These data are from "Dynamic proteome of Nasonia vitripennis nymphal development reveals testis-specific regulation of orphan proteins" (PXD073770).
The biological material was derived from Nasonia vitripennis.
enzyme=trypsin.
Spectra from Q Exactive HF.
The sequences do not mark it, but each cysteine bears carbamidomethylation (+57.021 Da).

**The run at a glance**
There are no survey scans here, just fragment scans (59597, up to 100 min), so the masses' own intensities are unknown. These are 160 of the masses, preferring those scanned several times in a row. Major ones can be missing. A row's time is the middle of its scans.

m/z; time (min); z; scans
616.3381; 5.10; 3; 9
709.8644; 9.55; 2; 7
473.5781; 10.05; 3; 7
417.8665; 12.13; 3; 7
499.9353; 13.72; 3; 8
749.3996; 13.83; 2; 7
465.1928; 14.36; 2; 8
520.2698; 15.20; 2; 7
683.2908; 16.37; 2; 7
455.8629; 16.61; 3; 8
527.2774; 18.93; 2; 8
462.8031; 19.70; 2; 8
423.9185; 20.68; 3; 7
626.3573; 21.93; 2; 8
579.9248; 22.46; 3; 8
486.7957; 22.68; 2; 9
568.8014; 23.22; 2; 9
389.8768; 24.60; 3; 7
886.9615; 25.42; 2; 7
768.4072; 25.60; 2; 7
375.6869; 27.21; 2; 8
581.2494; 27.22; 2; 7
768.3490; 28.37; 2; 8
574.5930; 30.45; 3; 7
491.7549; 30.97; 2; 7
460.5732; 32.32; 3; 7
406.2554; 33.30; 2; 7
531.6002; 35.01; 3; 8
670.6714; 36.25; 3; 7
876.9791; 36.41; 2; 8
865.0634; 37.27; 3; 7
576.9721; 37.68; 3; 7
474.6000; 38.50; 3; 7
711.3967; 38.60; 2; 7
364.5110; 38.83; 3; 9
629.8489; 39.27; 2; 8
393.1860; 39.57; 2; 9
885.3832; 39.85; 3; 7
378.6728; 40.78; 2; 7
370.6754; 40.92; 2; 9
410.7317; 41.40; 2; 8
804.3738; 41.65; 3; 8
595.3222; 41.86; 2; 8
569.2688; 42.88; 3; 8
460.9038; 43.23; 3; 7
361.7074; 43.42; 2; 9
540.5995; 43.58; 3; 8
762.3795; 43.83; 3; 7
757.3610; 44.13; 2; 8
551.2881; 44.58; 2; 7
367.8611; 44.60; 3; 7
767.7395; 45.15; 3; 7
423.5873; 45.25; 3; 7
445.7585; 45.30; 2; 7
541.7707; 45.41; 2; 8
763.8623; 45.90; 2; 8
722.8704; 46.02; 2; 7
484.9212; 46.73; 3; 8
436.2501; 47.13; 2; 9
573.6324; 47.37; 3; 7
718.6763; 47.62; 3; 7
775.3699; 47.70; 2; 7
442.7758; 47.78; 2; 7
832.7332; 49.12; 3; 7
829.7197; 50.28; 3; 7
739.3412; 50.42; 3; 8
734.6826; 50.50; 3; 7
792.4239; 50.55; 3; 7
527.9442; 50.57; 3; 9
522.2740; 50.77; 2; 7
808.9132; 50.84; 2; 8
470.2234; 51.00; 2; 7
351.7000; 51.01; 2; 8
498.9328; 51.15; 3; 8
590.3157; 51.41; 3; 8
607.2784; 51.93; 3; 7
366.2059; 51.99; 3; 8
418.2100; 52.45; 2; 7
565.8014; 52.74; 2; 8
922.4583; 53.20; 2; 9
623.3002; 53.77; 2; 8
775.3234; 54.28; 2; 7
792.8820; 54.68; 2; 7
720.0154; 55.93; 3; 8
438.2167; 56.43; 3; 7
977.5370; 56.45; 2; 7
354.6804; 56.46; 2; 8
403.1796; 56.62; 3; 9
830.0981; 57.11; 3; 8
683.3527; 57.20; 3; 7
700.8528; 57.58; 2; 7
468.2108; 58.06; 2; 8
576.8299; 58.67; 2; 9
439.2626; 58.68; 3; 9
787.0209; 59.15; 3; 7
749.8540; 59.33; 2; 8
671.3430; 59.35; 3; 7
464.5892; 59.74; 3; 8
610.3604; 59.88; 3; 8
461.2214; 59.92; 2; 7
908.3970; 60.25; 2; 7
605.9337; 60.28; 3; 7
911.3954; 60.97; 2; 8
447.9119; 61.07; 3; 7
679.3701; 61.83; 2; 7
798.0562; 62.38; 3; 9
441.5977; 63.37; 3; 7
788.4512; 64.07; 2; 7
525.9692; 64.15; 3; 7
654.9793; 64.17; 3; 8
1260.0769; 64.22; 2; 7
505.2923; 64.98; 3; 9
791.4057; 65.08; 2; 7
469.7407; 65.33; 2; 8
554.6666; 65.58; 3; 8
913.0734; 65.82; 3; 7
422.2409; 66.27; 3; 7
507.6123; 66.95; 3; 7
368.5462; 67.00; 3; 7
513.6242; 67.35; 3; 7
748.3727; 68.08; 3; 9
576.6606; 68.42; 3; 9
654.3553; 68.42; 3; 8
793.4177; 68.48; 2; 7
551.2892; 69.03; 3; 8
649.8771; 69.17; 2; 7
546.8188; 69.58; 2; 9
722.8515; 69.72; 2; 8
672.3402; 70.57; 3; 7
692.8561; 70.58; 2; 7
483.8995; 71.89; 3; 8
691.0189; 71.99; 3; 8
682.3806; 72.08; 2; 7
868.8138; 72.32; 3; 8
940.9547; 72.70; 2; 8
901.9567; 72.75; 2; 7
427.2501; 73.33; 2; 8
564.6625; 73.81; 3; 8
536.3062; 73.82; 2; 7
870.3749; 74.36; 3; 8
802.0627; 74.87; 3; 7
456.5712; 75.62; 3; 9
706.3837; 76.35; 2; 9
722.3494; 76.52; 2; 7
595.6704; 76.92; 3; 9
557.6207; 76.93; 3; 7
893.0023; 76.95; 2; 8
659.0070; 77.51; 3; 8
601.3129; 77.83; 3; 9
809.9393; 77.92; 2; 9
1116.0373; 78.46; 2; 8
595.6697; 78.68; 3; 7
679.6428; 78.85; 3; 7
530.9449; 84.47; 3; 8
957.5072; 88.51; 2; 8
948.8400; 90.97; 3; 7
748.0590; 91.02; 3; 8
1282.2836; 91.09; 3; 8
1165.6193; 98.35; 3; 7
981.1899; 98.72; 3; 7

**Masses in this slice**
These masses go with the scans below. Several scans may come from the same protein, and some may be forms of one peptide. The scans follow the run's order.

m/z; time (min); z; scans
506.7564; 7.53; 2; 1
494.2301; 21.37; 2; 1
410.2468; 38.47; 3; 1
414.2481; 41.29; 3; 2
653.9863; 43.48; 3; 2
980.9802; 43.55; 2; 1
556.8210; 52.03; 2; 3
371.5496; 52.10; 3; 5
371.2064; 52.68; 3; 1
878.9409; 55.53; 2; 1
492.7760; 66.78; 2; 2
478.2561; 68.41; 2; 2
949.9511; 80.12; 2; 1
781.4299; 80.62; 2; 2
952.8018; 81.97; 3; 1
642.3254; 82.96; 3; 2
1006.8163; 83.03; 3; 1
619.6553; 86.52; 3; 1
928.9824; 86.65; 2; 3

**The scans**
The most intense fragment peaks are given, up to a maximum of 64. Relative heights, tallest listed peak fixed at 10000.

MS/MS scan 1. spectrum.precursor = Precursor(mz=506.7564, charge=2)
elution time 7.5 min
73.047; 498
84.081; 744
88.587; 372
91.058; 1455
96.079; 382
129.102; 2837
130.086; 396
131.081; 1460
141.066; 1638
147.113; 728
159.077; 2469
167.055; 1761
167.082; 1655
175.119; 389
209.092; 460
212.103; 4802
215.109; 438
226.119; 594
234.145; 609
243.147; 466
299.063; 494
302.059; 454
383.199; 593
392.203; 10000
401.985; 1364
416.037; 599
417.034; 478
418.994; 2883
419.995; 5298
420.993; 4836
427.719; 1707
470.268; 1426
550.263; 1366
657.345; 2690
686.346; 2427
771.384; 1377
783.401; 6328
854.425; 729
Match: ASAPSEHVSK
Conf.: confident, 99%
Protein: EndoU domain-containing protein (100123127, A0A7M7TAS4)
Assignments:
  147.113 y1 +K
  234.145 y2 +S
  470.268 y4 +HV
  686.346 y6 +SE
  783.401 y7 +P
  392.203 y7^2+
  854.425 y8 +A
  427.719 y8^2+
  159.077 b2 +AS
  129.102 y1-H2O
  130.086 y1-NH3
  383.199 y7-H2O^2+
  141.066 b2-H2O
  212.103 b3-H2O
  131.081 a2
  550.263 internal PSEHV
  84.081 imm(K-NH3)

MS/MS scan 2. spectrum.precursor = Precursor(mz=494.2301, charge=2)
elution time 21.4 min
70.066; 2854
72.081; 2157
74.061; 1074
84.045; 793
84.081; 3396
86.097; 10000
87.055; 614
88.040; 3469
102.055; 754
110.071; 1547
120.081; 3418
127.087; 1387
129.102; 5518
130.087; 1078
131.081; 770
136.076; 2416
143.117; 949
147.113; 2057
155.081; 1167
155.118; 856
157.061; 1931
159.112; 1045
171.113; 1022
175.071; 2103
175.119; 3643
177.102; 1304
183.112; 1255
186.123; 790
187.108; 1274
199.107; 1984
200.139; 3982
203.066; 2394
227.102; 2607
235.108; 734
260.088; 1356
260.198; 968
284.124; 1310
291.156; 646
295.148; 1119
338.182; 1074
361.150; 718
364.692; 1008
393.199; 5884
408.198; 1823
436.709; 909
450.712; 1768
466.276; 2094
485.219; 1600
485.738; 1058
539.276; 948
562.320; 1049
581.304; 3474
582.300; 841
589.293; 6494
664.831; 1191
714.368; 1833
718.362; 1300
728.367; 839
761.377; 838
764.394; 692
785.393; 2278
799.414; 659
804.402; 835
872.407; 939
Match: SDGFDKYR
Conf.: confident, 99%
Protein: DNA sliding clamp PCNA (100121590, A0A7M7G5P3)
Assignments:
  175.119 y1 +R
  338.182 y2 +Y
  466.276 y3 +K
  581.304 y4 +D
  291.156 y4^2+
  728.367 y5 +F
  364.692 y5^2+
  785.393 y6 +G
  393.199 y6^2+
  450.712 y7^2+ +D
  203.066 b2 +SD
  260.088 b3 +G
  175.071 a2
  485.219 p-H2O^2+
  84.081 imm(K-NH3)
  88.040 imm(D)
  120.081 imm(F)
  136.076 imm(Y)

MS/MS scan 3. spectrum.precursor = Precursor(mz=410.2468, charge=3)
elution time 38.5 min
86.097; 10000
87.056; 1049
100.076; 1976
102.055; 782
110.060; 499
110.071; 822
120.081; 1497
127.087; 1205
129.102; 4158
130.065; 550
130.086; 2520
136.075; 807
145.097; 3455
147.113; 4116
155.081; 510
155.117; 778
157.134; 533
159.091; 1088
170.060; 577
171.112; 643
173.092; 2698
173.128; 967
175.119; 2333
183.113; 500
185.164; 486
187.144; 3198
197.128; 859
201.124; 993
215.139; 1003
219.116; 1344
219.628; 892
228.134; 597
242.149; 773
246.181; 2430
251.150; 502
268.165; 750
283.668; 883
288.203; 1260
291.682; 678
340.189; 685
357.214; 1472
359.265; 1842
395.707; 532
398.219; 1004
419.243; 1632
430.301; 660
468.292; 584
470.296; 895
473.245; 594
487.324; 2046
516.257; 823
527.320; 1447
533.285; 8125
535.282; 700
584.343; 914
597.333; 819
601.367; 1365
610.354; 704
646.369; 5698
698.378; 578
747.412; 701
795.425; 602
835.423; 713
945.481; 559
Match: KLDLGTNGAIVK
Conf.: confident, 99%
Protein: EndoU domain-containing protein (100123127, A0A7M7TAS4)
Assignments:
  147.113 y1 +K
  246.181 y2 +V
  359.265 y3 +I
  430.301 y4 +A
  487.324 y5 +G
  601.367 y6 +N
  357.214 b3 +KLD
  470.296 b4 +L
  527.320 b5 +G
  129.102 y1-H2O
  130.086 y1-NH3
  584.343 y6-NH3
  340.189 b3-NH3
  610.354 b6-H2O
  242.149 internal GAI
  86.097 imm(L/I)
  87.056 imm(N)

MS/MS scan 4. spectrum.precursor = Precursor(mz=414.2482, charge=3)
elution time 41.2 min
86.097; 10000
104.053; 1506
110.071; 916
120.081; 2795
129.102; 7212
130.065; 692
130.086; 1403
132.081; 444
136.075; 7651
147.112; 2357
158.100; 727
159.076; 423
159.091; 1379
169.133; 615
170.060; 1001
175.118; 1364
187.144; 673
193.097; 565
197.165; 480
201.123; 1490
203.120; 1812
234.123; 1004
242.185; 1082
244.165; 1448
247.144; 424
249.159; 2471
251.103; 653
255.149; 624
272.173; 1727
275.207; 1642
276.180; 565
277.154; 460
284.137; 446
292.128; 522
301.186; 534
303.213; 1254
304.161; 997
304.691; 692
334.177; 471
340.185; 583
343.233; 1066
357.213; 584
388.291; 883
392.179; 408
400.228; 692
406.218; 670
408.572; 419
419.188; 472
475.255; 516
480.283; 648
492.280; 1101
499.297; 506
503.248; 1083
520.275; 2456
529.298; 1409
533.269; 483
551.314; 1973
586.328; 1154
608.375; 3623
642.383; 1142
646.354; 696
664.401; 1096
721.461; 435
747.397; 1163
Match: KIDYLGYIKK
Conf.: confident, 99%
Protein: EndoU domain-containing protein (100123127, A0A7M7TAS4)
Assignments:
  147.112 y1 +K
  275.207 y2 +K
  388.291 y3 +I
  276.180 y4^2+ +Y
  608.375 y5 +G
  304.691 y5^2+
  721.461 y6 +L
  242.185 b2 +KI
  357.213 b3 +D
  520.275 b4 +Y
  129.102 y1-H2O
  130.086 y1-NH3
  340.185 b3-NH3
  503.248 b4-NH3
  475.255 b8-NH3^2+
  492.280 a4
  408.572 p-NH3^3+
  249.159 internal YL-CO
  277.154 internal YL
  334.177 internal YLG
  392.179 internal IDY
  86.097 imm(L/I)
  136.075 imm(Y)

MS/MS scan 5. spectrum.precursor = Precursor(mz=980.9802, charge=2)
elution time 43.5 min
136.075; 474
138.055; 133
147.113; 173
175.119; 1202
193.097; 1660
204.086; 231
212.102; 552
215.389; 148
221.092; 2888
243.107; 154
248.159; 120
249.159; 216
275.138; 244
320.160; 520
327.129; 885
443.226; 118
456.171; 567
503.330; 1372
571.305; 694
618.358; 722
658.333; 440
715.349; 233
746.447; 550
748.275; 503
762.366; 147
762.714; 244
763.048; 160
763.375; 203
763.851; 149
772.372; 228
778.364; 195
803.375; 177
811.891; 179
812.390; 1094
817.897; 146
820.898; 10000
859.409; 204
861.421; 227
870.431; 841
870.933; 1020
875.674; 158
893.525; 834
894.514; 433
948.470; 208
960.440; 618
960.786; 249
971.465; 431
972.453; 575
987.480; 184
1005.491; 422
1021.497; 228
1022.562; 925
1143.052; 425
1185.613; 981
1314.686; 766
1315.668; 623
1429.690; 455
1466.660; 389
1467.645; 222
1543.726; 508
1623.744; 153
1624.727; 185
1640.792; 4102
Match: GYVPNDEYEFKDSLKR with an M+1 precursor
Conf.: confident, 99%
Protein: EndoU domain-containing protein (100123127, A0A7M7TAS4)
Assignments:
  175.119 y1 +R
  503.330 y4 +SLK
  618.358 y5 +D
  746.447 y6 +K
  893.525 y7 +F
  1022.562 y8 +E
  1185.613 y9 +Y
  1429.690 y11 +DE
  715.349 y11^2+
  1543.726 y12 +N
  772.372 y12^2+
  1640.792 y13 +P
  820.898 y13^2+
  870.431 y14^2+ +V
  221.092 b2 +GY
  320.160 b3 +V
  763.375 y12-H2O^2+
  763.851 y12-NH3^2+
  1623.744 y13-NH3
  811.891 y13-H2O^2+
  812.390 y13-NH3^2+
  861.421 y14-H2O^2+
  193.097 a2
  971.465 p-H2O^2+
  212.102 internal PN
  327.129 internal PND
  456.171 internal PNDE
  748.275 internal PNDEYE
  136.075 imm(Y)
  870.933 y14^2+ isotope

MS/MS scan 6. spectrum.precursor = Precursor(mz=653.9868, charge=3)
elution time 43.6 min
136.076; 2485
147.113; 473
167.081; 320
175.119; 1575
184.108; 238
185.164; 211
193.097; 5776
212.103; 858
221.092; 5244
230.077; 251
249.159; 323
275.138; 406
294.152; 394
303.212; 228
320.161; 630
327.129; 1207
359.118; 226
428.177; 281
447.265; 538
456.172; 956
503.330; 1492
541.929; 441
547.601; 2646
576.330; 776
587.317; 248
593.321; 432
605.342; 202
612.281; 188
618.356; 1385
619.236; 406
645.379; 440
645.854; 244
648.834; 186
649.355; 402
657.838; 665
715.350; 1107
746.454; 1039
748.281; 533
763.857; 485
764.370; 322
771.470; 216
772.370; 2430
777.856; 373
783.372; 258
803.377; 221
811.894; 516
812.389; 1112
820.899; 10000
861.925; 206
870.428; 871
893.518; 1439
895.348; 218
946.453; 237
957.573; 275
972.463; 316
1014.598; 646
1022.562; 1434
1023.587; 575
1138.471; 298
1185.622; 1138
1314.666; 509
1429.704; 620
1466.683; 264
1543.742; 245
Match: GYVPNDEYEFKDSLKR
Conf.: confident, 99%
Protein: EndoU domain-containing protein (100123127, A0A7M7TAS4)
Assignments:
  175.119 y1 +R
  303.212 y2 +K
  503.330 y4 +SL
  618.356 y5 +D
  746.454 y6 +K
  893.518 y7 +F
  447.265 y7^2+
  1022.562 y8 +E
  1185.622 y9 +Y
  593.321 y9^2+
  1314.666 y10 +E
  657.838 y10^2+
  1429.704 y11 +D
  715.350 y11^2+
  1543.742 y12 +N
  772.370 y12^2+
  820.899 y13^2+ +P
  547.601 y13^3+
  870.428 y14^2+ +V
  221.092 b2 +GY
  320.161 b3 +V
  648.834 y10-H2O^2+
  763.857 y12-NH3^2+
  811.894 y13-H2O^2+
  812.389 y13-NH3^2+
  861.925 y14-NH3^2+
  193.097 a2
  184.108 internal PN-CO
  212.103 internal PN
  230.077 internal ND
  327.129 internal PND
  359.118 internal NDE
  456.172 internal PNDE
  619.236 internal PNDEY
  748.281 internal PNDEYE
  136.076 imm(Y)

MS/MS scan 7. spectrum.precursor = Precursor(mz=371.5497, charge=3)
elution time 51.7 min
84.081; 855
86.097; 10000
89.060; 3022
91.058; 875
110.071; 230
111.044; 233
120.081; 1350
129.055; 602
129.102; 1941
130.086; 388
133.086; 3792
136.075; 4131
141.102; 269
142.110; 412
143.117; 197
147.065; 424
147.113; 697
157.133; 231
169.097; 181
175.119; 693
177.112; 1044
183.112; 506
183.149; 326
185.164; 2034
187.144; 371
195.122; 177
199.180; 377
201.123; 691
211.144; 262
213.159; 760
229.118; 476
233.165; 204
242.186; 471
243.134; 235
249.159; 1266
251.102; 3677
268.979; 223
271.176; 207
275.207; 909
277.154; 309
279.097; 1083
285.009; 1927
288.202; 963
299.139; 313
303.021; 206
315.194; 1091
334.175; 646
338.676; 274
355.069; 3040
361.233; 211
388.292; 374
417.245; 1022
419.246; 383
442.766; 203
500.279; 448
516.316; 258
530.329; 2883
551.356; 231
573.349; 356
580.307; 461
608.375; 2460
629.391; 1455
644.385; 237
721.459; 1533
Match: IDYLGYIKK
Conf.: tentative, 50%
Other contenders: LDYLGYIKK (tentative, 50%)
These differ only by I and L, which have the same mass.
Protein: EndoU domain-containing protein (100123127, A0A7M7TAS4)
Assignments (best match):
  147.113 y1 +K
  275.207 y2 +K
  388.292 y3 +I
  551.356 y4 +Y
  608.375 y5 +G
  721.459 y6 +L
  361.233 y6^2+
  442.766 y7^2+ +Y
  500.279 y8^2+ +D
  229.118 b2 +ID
  129.102 y1-H2O
  130.086 y1-NH3
  201.123 a2
  334.175 internal YLG
  84.081 imm(K-NH3)
  86.097 imm(L/I)
  136.075 imm(Y)

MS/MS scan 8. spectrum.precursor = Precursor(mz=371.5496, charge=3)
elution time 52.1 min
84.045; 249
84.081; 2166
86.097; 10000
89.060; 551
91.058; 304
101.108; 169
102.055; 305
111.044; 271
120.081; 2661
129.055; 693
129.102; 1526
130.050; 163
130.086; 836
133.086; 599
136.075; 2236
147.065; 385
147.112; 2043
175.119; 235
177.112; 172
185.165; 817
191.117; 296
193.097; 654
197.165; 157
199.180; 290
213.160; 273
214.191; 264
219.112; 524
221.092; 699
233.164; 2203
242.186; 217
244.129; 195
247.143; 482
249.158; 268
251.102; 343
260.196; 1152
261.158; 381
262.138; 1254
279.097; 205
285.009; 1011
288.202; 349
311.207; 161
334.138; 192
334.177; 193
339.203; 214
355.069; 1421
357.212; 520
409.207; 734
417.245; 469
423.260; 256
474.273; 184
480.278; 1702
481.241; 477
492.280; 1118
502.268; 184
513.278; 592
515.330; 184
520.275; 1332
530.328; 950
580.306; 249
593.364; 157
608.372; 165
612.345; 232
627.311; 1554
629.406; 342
Relative to scan 4, this peptide measures about 128.10 Da lighter. Shared peaks include scan 4's b2, b3, b4 and y1. Moved by the same mass: that scan's y3 to 260.196 (y2 here), y5 to 480.278 (y4 here), y6 to 593.364 (y5 here).
Match: KIDYLGYIK
Conf.: confident, 99%
Protein: EndoU domain-containing protein (100123127, A0A7M7TAS4)
Assignments:
  147.112 y1 +K
  260.196 y2 +I
  423.260 y3 +Y
  480.278 y4 +G
  593.364 y5 +L
  242.186 b2 +KI
  357.212 b3 +D
  520.275 b4 +Y
  129.102 y1-H2O
  130.086 y1-NH3
  339.203 b3-H2O
  502.268 b4-H2O
  101.108 a1
  214.191 a2
  492.280 a4
  193.097 internal GY-CO
  221.092 internal GY
  251.102 internal DY-CO
  279.097 internal DY
  334.177 internal YLG
  84.081 imm(K-NH3)
  86.097 imm(L/I)
  136.075 imm(Y)

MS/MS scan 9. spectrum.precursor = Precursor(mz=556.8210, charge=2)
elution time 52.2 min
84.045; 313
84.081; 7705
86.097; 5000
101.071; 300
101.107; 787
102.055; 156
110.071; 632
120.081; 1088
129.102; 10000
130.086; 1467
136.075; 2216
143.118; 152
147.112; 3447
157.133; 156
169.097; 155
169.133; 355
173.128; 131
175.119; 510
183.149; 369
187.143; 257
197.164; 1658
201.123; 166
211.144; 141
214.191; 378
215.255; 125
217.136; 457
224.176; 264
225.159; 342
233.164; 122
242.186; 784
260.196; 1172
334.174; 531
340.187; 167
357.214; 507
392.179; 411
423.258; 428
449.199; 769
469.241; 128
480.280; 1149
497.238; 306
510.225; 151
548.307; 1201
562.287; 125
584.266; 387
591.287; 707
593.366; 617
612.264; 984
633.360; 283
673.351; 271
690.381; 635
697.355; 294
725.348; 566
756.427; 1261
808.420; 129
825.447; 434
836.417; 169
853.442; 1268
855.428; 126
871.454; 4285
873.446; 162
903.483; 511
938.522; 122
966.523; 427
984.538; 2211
The same neutral mass as scan 8, at another charge and at about the same time. Recurring here: scan 8's b2, b3, y1, y2, y3, y4 and y5.
Match: KIDYLGYIK
Conf.: confident, 99%
Protein: EndoU domain-containing protein (100123127, A0A7M7TAS4)
Assignments:
  147.112 y1 +K
  260.196 y2 +I
  423.258 y3 +Y
  480.280 y4 +G
  593.366 y5 +L
  756.427 y6 +Y
  871.454 y7 +D
  984.538 y8 +I
  242.186 b2 +KI
  357.214 b3 +D
  633.360 b5 +YL
  690.381 b6 +G
  853.442 b7 +Y
  966.523 b8 +I
  129.102 y1-H2O
  130.086 y1-NH3
  224.176 b2-H2O
  225.159 b2-NH3
  340.187 b3-NH3
  673.351 b6-NH3
  836.417 b7-NH3
  101.107 a1
  214.191 a2
  825.447 a7
  548.307 p-NH3^2+
  334.174 internal YLG
  392.179 internal IDY
  449.199 internal DYLG
  497.238 internal YLGY
  84.081 imm(K-NH3)
  86.097 imm(L/I)
  136.075 imm(Y)

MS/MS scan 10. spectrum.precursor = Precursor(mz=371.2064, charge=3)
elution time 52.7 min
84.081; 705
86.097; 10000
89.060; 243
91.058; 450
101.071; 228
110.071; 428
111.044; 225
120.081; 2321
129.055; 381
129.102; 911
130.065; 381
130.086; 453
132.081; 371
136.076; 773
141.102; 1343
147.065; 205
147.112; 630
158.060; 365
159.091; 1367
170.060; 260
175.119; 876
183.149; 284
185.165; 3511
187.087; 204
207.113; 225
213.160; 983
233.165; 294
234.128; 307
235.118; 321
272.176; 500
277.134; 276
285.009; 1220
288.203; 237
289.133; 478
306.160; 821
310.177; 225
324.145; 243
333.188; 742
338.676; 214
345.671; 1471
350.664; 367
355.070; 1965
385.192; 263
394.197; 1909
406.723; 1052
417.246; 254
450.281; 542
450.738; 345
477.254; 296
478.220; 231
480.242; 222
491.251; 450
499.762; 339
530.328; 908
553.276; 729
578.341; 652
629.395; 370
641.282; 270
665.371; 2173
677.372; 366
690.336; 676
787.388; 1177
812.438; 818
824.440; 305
Match: IWFSQFKR
Conf.: confident, 99%
Protein: EndoU domain-containing protein (100123127, A0A7M7TAS4)
Assignments:
  175.119 y1 +R
  450.281 y3 +FK
  578.341 y4 +Q
  665.371 y5 +S
  333.188 y5^2+
  812.438 y6 +F
  406.723 y6^2+
  499.762 y7^2+ +W
  491.251 y7-NH3^2+
  272.176 a2
  84.081 imm(K-NH3)
  86.097 imm(L/I)
  101.071 imm(Q)
  120.081 imm(F)
  159.091 imm(W)

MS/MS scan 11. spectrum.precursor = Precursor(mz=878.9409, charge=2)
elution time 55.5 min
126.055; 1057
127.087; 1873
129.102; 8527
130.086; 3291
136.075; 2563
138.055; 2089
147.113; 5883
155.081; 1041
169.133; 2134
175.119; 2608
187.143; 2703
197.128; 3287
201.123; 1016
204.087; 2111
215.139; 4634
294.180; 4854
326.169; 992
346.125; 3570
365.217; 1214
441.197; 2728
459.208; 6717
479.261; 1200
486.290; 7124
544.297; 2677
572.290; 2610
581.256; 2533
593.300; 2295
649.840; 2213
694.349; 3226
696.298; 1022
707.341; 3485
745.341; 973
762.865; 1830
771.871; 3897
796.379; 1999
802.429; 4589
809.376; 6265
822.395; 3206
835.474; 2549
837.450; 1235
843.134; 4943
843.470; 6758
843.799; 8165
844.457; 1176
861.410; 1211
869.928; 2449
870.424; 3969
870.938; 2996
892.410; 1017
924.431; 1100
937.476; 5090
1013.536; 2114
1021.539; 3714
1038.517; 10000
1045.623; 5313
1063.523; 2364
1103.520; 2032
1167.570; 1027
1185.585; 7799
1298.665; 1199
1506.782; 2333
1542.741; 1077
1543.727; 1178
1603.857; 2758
Match: LTEDLFTKDTNNAFK
Conf.: confident, 99%
Protein: EndoU domain-containing protein (100123127, A0A7M7TAS4)
Assignments:
  147.113 y1 +K
  294.180 y2 +F
  365.217 y3 +A
  479.261 y4 +N
  593.300 y5 +N
  694.349 y6 +T
  809.376 y7 +D
  937.476 y8 +K
  1038.517 y9 +T
  1185.585 y10 +F
  1298.665 y11 +L
  649.840 y11^2+
  1542.741 y13 +ED
  771.871 y13^2+
  822.395 y14^2+ +T
  215.139 b2 +LT
  459.208 b4 +ED
  572.290 b5 +L
  1063.523 b9
  129.102 y1-H2O
  130.086 y1-NH3
  1167.570 y10-H2O
  762.865 y13-H2O^2+
  197.128 b2-H2O
  326.169 b3-H2O
  441.197 b4-H2O
  187.143 a2
  544.297 a5
  869.928 p-H2O^2+
  870.424 p-NH3^2+
  346.125 internal TED

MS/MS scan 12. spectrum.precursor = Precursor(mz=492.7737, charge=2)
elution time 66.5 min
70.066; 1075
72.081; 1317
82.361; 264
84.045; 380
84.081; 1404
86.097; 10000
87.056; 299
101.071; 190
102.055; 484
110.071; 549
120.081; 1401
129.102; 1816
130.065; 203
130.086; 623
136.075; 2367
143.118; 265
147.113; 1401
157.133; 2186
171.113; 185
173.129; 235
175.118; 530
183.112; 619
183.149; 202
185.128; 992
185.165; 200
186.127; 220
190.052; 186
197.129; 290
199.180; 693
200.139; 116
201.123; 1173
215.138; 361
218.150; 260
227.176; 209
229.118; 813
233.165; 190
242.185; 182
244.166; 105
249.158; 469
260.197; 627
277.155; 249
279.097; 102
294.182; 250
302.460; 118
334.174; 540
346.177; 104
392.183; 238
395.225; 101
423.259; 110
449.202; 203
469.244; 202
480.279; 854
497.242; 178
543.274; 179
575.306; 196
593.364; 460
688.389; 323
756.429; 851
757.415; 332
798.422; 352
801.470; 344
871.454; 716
Match: IDYLGYIK
Conf.: tentative, 50%
Other contenders: LDYLGYIK (tentative, 50%)
These differ only by I and L, which have the same mass.
Protein: EndoU domain-containing protein (100123127, A0A7M7TAS4)
Assignments (best match):
  147.113 y1 +K
  260.197 y2 +I
  423.259 y3 +Y
  480.279 y4 +G
  593.364 y5 +L
  756.429 y6 +Y
  871.454 y7 +D
  229.118 b2 +ID
  392.183 b3 +Y
  129.102 y1-H2O
  130.086 y1-NH3
  242.185 y2-H2O
  201.123 a2
  143.118 internal LG-CO
  171.113 internal LG
  249.158 internal YL-CO
  277.155 internal YL
  279.097 internal DY
  334.174 internal YLG
  449.202 internal DYLG
  497.242 internal YLGY
  84.081 imm(K-NH3)
  86.097 imm(L/I)
  136.075 imm(Y)

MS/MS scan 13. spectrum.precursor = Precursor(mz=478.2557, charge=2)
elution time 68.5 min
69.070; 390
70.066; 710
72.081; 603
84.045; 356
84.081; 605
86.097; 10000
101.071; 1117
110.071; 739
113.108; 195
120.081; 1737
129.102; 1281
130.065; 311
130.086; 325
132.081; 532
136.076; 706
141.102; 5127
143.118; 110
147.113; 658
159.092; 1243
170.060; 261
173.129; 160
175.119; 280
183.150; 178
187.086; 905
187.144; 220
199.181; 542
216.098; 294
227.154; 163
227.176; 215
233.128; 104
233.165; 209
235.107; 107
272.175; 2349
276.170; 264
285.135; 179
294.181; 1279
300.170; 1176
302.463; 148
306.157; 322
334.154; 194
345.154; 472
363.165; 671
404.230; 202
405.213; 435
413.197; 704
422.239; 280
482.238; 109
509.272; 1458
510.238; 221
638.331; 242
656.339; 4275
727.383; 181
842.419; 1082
Relative to scan 10, this peptide measures about 156.10 Da lighter. Moved by the same mass: scan 10's y3 to 294.181 (y2 here), y4 to 422.239 (y3 here), y5 to 509.272 (y4 here), y6 to 656.339 (y5 here).
Match: IWFSQFK
Conf.: confident, 99%
Protein: EndoU domain-containing protein (100123127, A0A7M7TAS4)
Assignments:
  147.113 y1 +K
  294.181 y2 +F
  422.239 y3 +Q
  509.272 y4 +S
  656.339 y5 +F
  842.419 y6 +W
  300.170 b2 +IW
  129.102 y1-H2O
  130.086 y1-NH3
  276.170 y2-H2O
  404.230 y3-H2O
  405.213 y3-NH3
  638.331 y5-H2O
  413.197 y6-NH3^2+
  272.175 a2
  216.098 internal SQ
  235.107 internal FS
  306.157 internal WF-CO
  334.154 internal WF
  345.154 internal FSQ-H2O
  363.165 internal FSQ
  84.045 imm(Q-NH3)
  84.081 imm(K-NH3)
  86.097 imm(L/I)
  101.071 imm(Q)
  120.081 imm(F)
  159.092 imm(W)

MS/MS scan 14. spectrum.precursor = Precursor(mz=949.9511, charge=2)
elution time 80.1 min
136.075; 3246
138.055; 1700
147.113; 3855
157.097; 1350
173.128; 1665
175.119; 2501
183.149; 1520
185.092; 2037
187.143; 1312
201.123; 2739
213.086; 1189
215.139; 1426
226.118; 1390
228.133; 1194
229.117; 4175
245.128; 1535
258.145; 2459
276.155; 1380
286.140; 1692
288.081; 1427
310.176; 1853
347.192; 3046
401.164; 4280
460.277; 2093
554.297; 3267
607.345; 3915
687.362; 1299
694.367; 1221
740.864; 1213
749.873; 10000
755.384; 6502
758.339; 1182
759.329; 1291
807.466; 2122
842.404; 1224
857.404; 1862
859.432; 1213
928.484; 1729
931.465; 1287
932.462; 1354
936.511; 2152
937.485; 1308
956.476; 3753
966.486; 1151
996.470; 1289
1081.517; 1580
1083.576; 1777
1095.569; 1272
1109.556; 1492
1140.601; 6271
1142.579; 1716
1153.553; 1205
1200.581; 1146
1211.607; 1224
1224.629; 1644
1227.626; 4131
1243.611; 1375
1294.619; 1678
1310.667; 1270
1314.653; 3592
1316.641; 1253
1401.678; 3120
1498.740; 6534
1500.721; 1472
Match: IDGDPSSSGFETVFLAEK
Conf.: confident, 99%
Protein: EndoU domain-containing protein (100123127, A0A7M7TAS4)
Assignments:
  147.113 y1 +K
  276.155 y2 +E
  347.192 y3 +A
  460.277 y4 +L
  607.345 y5 +F
  807.466 y7 +TV
  936.511 y8 +E
  1083.576 y9 +F
  1140.601 y10 +G
  1227.626 y11 +S
  1314.653 y12 +S
  1401.678 y13 +S
  1498.740 y14 +P
  749.873 y14^2+
  229.117 b2 +ID
  286.140 b3 +G
  401.164 b4 +D
  759.329 b8
  740.864 y14-H2O^2+
  201.123 a2
  258.145 a3
  157.097 internal PS-CO
  185.092 internal PS
  213.086 internal DP
  288.081 internal DGD

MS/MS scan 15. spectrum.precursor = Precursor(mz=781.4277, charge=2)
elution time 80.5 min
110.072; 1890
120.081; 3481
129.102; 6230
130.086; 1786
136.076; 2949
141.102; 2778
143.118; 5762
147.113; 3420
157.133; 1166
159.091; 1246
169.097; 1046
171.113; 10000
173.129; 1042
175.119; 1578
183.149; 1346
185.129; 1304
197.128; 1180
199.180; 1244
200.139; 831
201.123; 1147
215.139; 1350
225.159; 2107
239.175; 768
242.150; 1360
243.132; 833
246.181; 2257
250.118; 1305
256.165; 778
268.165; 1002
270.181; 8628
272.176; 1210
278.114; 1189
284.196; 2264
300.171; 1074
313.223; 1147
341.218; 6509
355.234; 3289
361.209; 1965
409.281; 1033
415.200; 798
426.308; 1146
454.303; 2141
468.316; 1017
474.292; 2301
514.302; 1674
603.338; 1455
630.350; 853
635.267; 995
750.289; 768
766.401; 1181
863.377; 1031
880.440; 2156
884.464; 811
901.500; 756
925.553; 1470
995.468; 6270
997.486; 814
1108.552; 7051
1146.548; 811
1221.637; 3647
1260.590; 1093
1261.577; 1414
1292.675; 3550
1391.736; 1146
Match: AVVALLDNYELDVK
Conf.: confident, 99%
Protein: EndoU domain-containing protein (100123127, A0A7M7TAS4)
Assignments:
  147.113 y1 +K
  246.181 y2 +V
  361.209 y3 +D
  474.292 y4 +L
  603.338 y5 +E
  766.401 y6 +Y
  880.440 y7 +N
  995.468 y8 +D
  1108.552 y9 +L
  1221.637 y10 +L
  1292.675 y11 +A
  1391.736 y12 +V
  171.113 b2 +AV
  270.181 b3 +V
  341.218 b4 +A
  454.303 b5 +L
  129.102 y1-H2O
  130.086 y1-NH3
  143.118 a2
  313.223 a4
  426.308 a5
  157.133 internal AL-CO
  185.129 internal AL
  215.139 internal EL-CO
  243.132 internal EL
  250.118 internal NY-CO
  278.114 internal NY
  284.196 internal VAL
  136.076 imm(Y)

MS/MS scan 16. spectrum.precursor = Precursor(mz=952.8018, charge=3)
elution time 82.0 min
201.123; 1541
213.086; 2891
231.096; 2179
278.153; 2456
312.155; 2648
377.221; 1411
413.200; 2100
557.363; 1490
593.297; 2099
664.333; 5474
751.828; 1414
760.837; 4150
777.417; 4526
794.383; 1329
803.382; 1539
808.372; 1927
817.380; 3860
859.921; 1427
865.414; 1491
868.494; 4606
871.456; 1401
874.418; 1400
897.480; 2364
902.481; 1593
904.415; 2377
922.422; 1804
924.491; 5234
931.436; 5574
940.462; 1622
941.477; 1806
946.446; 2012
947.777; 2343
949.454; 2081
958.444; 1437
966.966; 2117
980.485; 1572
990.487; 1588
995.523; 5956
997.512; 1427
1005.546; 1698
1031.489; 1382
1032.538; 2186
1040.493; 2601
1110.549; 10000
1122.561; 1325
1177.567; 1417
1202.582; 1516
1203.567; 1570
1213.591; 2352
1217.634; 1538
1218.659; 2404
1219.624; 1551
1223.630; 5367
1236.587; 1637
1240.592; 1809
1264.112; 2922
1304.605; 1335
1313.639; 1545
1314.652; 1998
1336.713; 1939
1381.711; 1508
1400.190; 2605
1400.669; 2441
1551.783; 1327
Match: ETVTSEERKEESDLLDAFIATDVMK
Conf.: confident, 99%
Protein: EndoU domain-containing protein (100123127, A0A7M7TAS4)
Assignments:
  278.153 y2 +MK
  377.221 y3 +V
  593.297 y5 +TD
  664.333 y6 +A
  777.417 y7 +I
  924.491 y8 +F
  995.523 y9 +A
  1110.549 y10 +D
  1223.630 y11 +L
  1336.713 y12 +L
  1213.591 y21^2+
  1264.112 y22^2+ +T
  1313.639 y23^2+ +V
  231.096 b2 +ET
  760.837 b13^2+
  817.380 b14^2+ +L
  931.436 b16^2+ +LD
  1040.493 b18^2+ +AF
  1240.592 b22^2+
  213.086 b2-H2O
  312.155 b3-H2O
  413.200 b4-H2O
  751.828 b13-H2O^2+
  808.372 b14-H2O^2+
  865.414 b15-NH3^2+
  922.422 b16-H2O^2+
  958.444 b17-NH3^2+
  1031.489 b18-H2O^2+
  201.123 internal TV

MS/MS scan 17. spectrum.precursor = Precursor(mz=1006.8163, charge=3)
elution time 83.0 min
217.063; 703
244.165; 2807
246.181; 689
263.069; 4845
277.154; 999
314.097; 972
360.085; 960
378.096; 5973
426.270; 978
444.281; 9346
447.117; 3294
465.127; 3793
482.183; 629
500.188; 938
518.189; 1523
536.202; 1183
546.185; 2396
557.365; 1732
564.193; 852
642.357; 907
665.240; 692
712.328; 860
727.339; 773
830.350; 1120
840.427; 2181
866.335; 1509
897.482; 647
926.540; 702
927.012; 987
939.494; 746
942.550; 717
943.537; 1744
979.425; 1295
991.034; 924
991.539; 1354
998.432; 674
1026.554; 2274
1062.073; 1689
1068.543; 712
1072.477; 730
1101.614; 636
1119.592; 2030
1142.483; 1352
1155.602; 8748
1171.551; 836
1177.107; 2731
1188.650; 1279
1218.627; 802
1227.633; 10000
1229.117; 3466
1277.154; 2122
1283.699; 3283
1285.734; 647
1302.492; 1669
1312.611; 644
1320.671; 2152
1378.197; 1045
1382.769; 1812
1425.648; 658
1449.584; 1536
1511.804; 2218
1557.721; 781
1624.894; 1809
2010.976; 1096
Match: M[Oxidation]DDSVTDDAAENLLEVKPDAWEIPTVK with an M+1 precursor
Conf.: confident, 99%
Protein: EndoU domain-containing protein (100123127, A0A7M7TAS4)
Assignments:
  246.181 y2 +VK
  444.281 y4 +PT
  557.365 y5 +I
  1155.602 y10
  1283.699 y11 +K
  642.357 y11^2+
  1382.769 y12 +V
  1511.804 y13 +E
  1624.894 y14 +L
  991.034 y17^2+ +ENL
  1026.554 y18^2+ +A
  1062.073 y19^2+ +A
  1119.592 y20^2+ +D
  1177.107 y21^2+ +D
  1227.633 y22^2+ +T
  1277.154 y23^2+ +V
  1320.671 y24^2+ +S
  1378.197 y25^2+ +D
  263.069 b2 +M[Oxidation]D
  378.096 b3 +D
  465.127 b4 +S
  564.193 b5 +V
  665.240 b6 +T
  426.270 y4-H2O
  1218.627 y22-H2O^2+
  314.097 b3-CH4SO
  360.085 b3-H2O
  447.117 b4-H2O
  546.185 b5-H2O
  536.202 a5
  712.328 internal PDAWEI
  991.539 y17^2+ isotope

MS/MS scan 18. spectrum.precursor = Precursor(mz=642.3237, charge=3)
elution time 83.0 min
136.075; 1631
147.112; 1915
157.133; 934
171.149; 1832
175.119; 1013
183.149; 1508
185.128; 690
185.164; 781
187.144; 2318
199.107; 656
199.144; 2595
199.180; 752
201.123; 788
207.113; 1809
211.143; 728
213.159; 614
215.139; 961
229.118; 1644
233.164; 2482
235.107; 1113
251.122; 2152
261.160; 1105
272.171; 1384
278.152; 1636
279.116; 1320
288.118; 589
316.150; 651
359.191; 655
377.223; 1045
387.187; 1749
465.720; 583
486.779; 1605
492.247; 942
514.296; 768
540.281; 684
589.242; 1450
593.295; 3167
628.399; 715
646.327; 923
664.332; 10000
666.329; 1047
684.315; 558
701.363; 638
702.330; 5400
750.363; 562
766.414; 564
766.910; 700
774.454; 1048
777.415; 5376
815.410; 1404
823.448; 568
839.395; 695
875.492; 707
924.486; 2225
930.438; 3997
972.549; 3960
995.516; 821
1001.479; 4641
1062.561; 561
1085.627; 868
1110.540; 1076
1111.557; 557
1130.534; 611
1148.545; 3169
Compared with scan 16, the neutral mass is about 931.43 Da lighter. Shared peaks include scan 16's y2, y3, y5, y6, y7, y8, y9 and y10. Moved by the same mass, divided by the ion's charge: scan 16's b16^2+ to 465.720 (b8^2+ here).
Match: KEESDLLDAFIATDVMK
Conf.: confident, 99%
Protein: EndoU domain-containing protein (100123127, A0A7M7TAS4)
Assignments:
  147.112 y1 +K
  278.152 y2 +M
  377.223 y3 +V
  492.247 y4 +D
  593.295 y5 +T
  664.332 y6 +A
  777.415 y7 +I
  924.486 y8 +F
  995.516 y9 +A
  1110.540 y10 +D
  387.187 b3 +KEE
  589.242 b5 +SD
  702.330 b6 +L
  815.410 b7 +L
  930.438 b8 +D
  465.720 b8^2+
  1001.479 b9 +A
  1148.545 b10 +F
  646.327 y6-H2O
  684.315 b6-H2O
  1130.534 b10-H2O
  359.191 a3
  157.133 internal IA-CO
  185.128 internal IA
  201.123 internal DL-CO
  229.118 internal DL
  233.164 internal FI-CO
  261.160 internal FI
  288.118 internal ATD
  316.150 internal SDL

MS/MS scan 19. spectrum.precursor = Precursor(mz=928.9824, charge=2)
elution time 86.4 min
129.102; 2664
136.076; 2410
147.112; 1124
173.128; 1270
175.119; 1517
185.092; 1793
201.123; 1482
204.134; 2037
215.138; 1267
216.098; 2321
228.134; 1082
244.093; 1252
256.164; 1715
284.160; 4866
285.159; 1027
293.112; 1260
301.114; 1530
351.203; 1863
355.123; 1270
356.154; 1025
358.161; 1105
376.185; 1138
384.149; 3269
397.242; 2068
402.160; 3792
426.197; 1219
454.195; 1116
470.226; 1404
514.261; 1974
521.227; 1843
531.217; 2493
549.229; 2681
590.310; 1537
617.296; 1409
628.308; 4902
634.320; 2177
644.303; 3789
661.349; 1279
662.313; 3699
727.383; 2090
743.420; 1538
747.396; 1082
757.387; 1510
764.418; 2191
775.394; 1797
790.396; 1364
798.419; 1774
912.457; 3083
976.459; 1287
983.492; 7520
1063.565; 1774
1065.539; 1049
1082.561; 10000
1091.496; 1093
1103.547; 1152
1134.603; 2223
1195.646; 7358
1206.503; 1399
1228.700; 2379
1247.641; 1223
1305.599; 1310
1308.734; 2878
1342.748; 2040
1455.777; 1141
Match: TGGADFLIVANAVNYFGK
Conf.: confident, 99%
Protein: EndoU domain-containing protein (100123127, A0A7M7TAS4)
Assignments:
  147.112 y1 +K
  204.134 y2 +G
  351.203 y3 +F
  514.261 y4 +Y
  628.308 y5 +N
  727.383 y6 +V
  798.419 y7 +A
  912.457 y8 +N
  983.492 y9 +A
  1082.561 y10 +V
  1195.646 y11 +I
  1308.734 y12 +L
  216.098 b3 +TGG
  402.160 b5 +AD
  549.229 b6 +F
  662.313 b7 +L
  775.394 b8 +I
  129.102 y1-H2O
  1065.539 y10-NH3
  384.149 b5-H2O
  531.217 b6-H2O
  644.303 b7-H2O
  757.387 b8-H2O
  634.320 a7
  244.093 internal GAD
  301.114 internal GGAD
  376.185 internal DFL
  136.076 imm(Y)

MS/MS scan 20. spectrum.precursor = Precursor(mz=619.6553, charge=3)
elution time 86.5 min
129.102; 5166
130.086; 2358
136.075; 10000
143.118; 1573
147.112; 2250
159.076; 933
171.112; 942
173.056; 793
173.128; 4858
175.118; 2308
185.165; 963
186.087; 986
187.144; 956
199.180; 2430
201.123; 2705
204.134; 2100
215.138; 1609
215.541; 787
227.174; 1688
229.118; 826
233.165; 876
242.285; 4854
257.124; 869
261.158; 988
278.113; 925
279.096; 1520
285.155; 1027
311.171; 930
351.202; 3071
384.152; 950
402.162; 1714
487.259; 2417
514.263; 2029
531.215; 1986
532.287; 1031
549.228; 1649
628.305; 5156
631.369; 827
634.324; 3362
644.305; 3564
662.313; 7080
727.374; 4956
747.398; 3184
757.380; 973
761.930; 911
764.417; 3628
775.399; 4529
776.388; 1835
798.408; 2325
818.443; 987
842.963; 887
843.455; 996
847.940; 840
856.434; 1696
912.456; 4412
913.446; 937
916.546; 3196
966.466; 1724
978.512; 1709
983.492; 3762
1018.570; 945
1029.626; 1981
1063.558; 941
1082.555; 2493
The same neutral mass as scan 19, in a different charge state and at about the same time. Recurring here: scan 19's y3, y4, y5, y6, y7, y8, y9 and y10.
Match: TGGADFLIVANAVNYFGK
Conf.: confident, 99%
Protein: EndoU domain-containing protein (100123127, A0A7M7TAS4)
Assignments:
  147.112 y1 +K
  204.134 y2 +G
  351.202 y3 +F
  514.263 y4 +Y
  628.305 y5 +N
  727.374 y6 +V
  798.408 y7 +A
  912.456 y8 +N
  983.492 y9 +A
  1082.555 y10 +V
  159.076 b2 +TG
  402.162 b5 +GAD
  549.228 b6 +F
  662.313 b7 +L
  775.399 b8 +I
  129.102 y1-H2O
  130.086 y1-NH3
  966.466 y9-NH3
  384.152 b5-H2O
  531.215 b6-H2O
  644.305 b7-H2O
  757.380 b8-H2O
  747.398 a8
  143.118 internal VA-CO
  171.112 internal VA
  186.087 internal AN
  199.180 internal LI-CO
  227.174 internal LI
  233.165 internal FL-CO
  257.124 internal ANA
  261.158 internal FL
  278.113 internal NY
  285.155 internal VAN
  136.075 imm(Y)

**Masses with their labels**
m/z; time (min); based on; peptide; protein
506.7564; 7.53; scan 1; ASAPSEHVSK; EndoU domain-containing protein (A0A7M7TAS4)
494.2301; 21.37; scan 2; SDGFDKYR; DNA sliding clamp PCNA (A0A7M7G5P3)
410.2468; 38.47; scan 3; KLDLGTNGAIVK; EndoU domain-containing protein (A0A7M7TAS4)
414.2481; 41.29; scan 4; KIDYLGYIKK; EndoU domain-containing protein (A0A7M7TAS4)
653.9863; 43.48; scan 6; GYVPNDEYEFKDSLKR; EndoU domain-containing protein (A0A7M7TAS4)
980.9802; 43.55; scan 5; GYVPNDEYEFKDSLKR with an M+1 precursor; EndoU domain-containing protein (A0A7M7TAS4)
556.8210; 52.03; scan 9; KIDYLGYIK; EndoU domain-containing protein (A0A7M7TAS4)
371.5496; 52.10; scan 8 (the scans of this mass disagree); KIDYLGYIK; EndoU domain-containing protein (A0A7M7TAS4)
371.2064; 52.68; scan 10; IWFSQFKR; EndoU domain-containing protein (A0A7M7TAS4)
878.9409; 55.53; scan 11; LTEDLFTKDTNNAFK; EndoU domain-containing protein (A0A7M7TAS4)
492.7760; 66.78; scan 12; IDYLGYIK (I or L uncertain); EndoU domain-containing protein (A0A7M7TAS4)
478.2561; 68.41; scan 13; IWFSQFK; EndoU domain-containing protein (A0A7M7TAS4)
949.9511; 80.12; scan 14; IDGDPSSSGFETVFLAEK; EndoU domain-containing protein (A0A7M7TAS4)
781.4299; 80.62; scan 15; AVVALLDNYELDVK; EndoU domain-containing protein (A0A7M7TAS4)
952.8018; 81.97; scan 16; ETVTSEERKEESDLLDAFIATDVMK; EndoU domain-containing protein (A0A7M7TAS4)
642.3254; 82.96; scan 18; KEESDLLDAFIATDVMK; EndoU domain-containing protein (A0A7M7TAS4)
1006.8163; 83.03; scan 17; M[Oxidation]DDSVTDDAAENLLEVKPDAWEIPTVK with an M+1 precursor; EndoU domain-containing protein (A0A7M7TAS4)
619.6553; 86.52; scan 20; TGGADFLIVANAVNYFGK; EndoU domain-containing protein (A0A7M7TAS4)
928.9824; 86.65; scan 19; TGGADFLIVANAVNYFGK; EndoU domain-containing protein (A0A7M7TAS4)

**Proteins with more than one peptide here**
- Scans 1, 3, 4, 5, 6, 7, 8, 9, 10, 11, 12, 13, 14, 15, 16, 17, 18, 19 and 20: 16 peptides of EndoU domain-containing protein (100123127, A0A7M7TAS4). These scans cover residues 120-129, 395-409, 420-460, 463-487, 497-538, 560-580 and 624-641 of its 651 residues.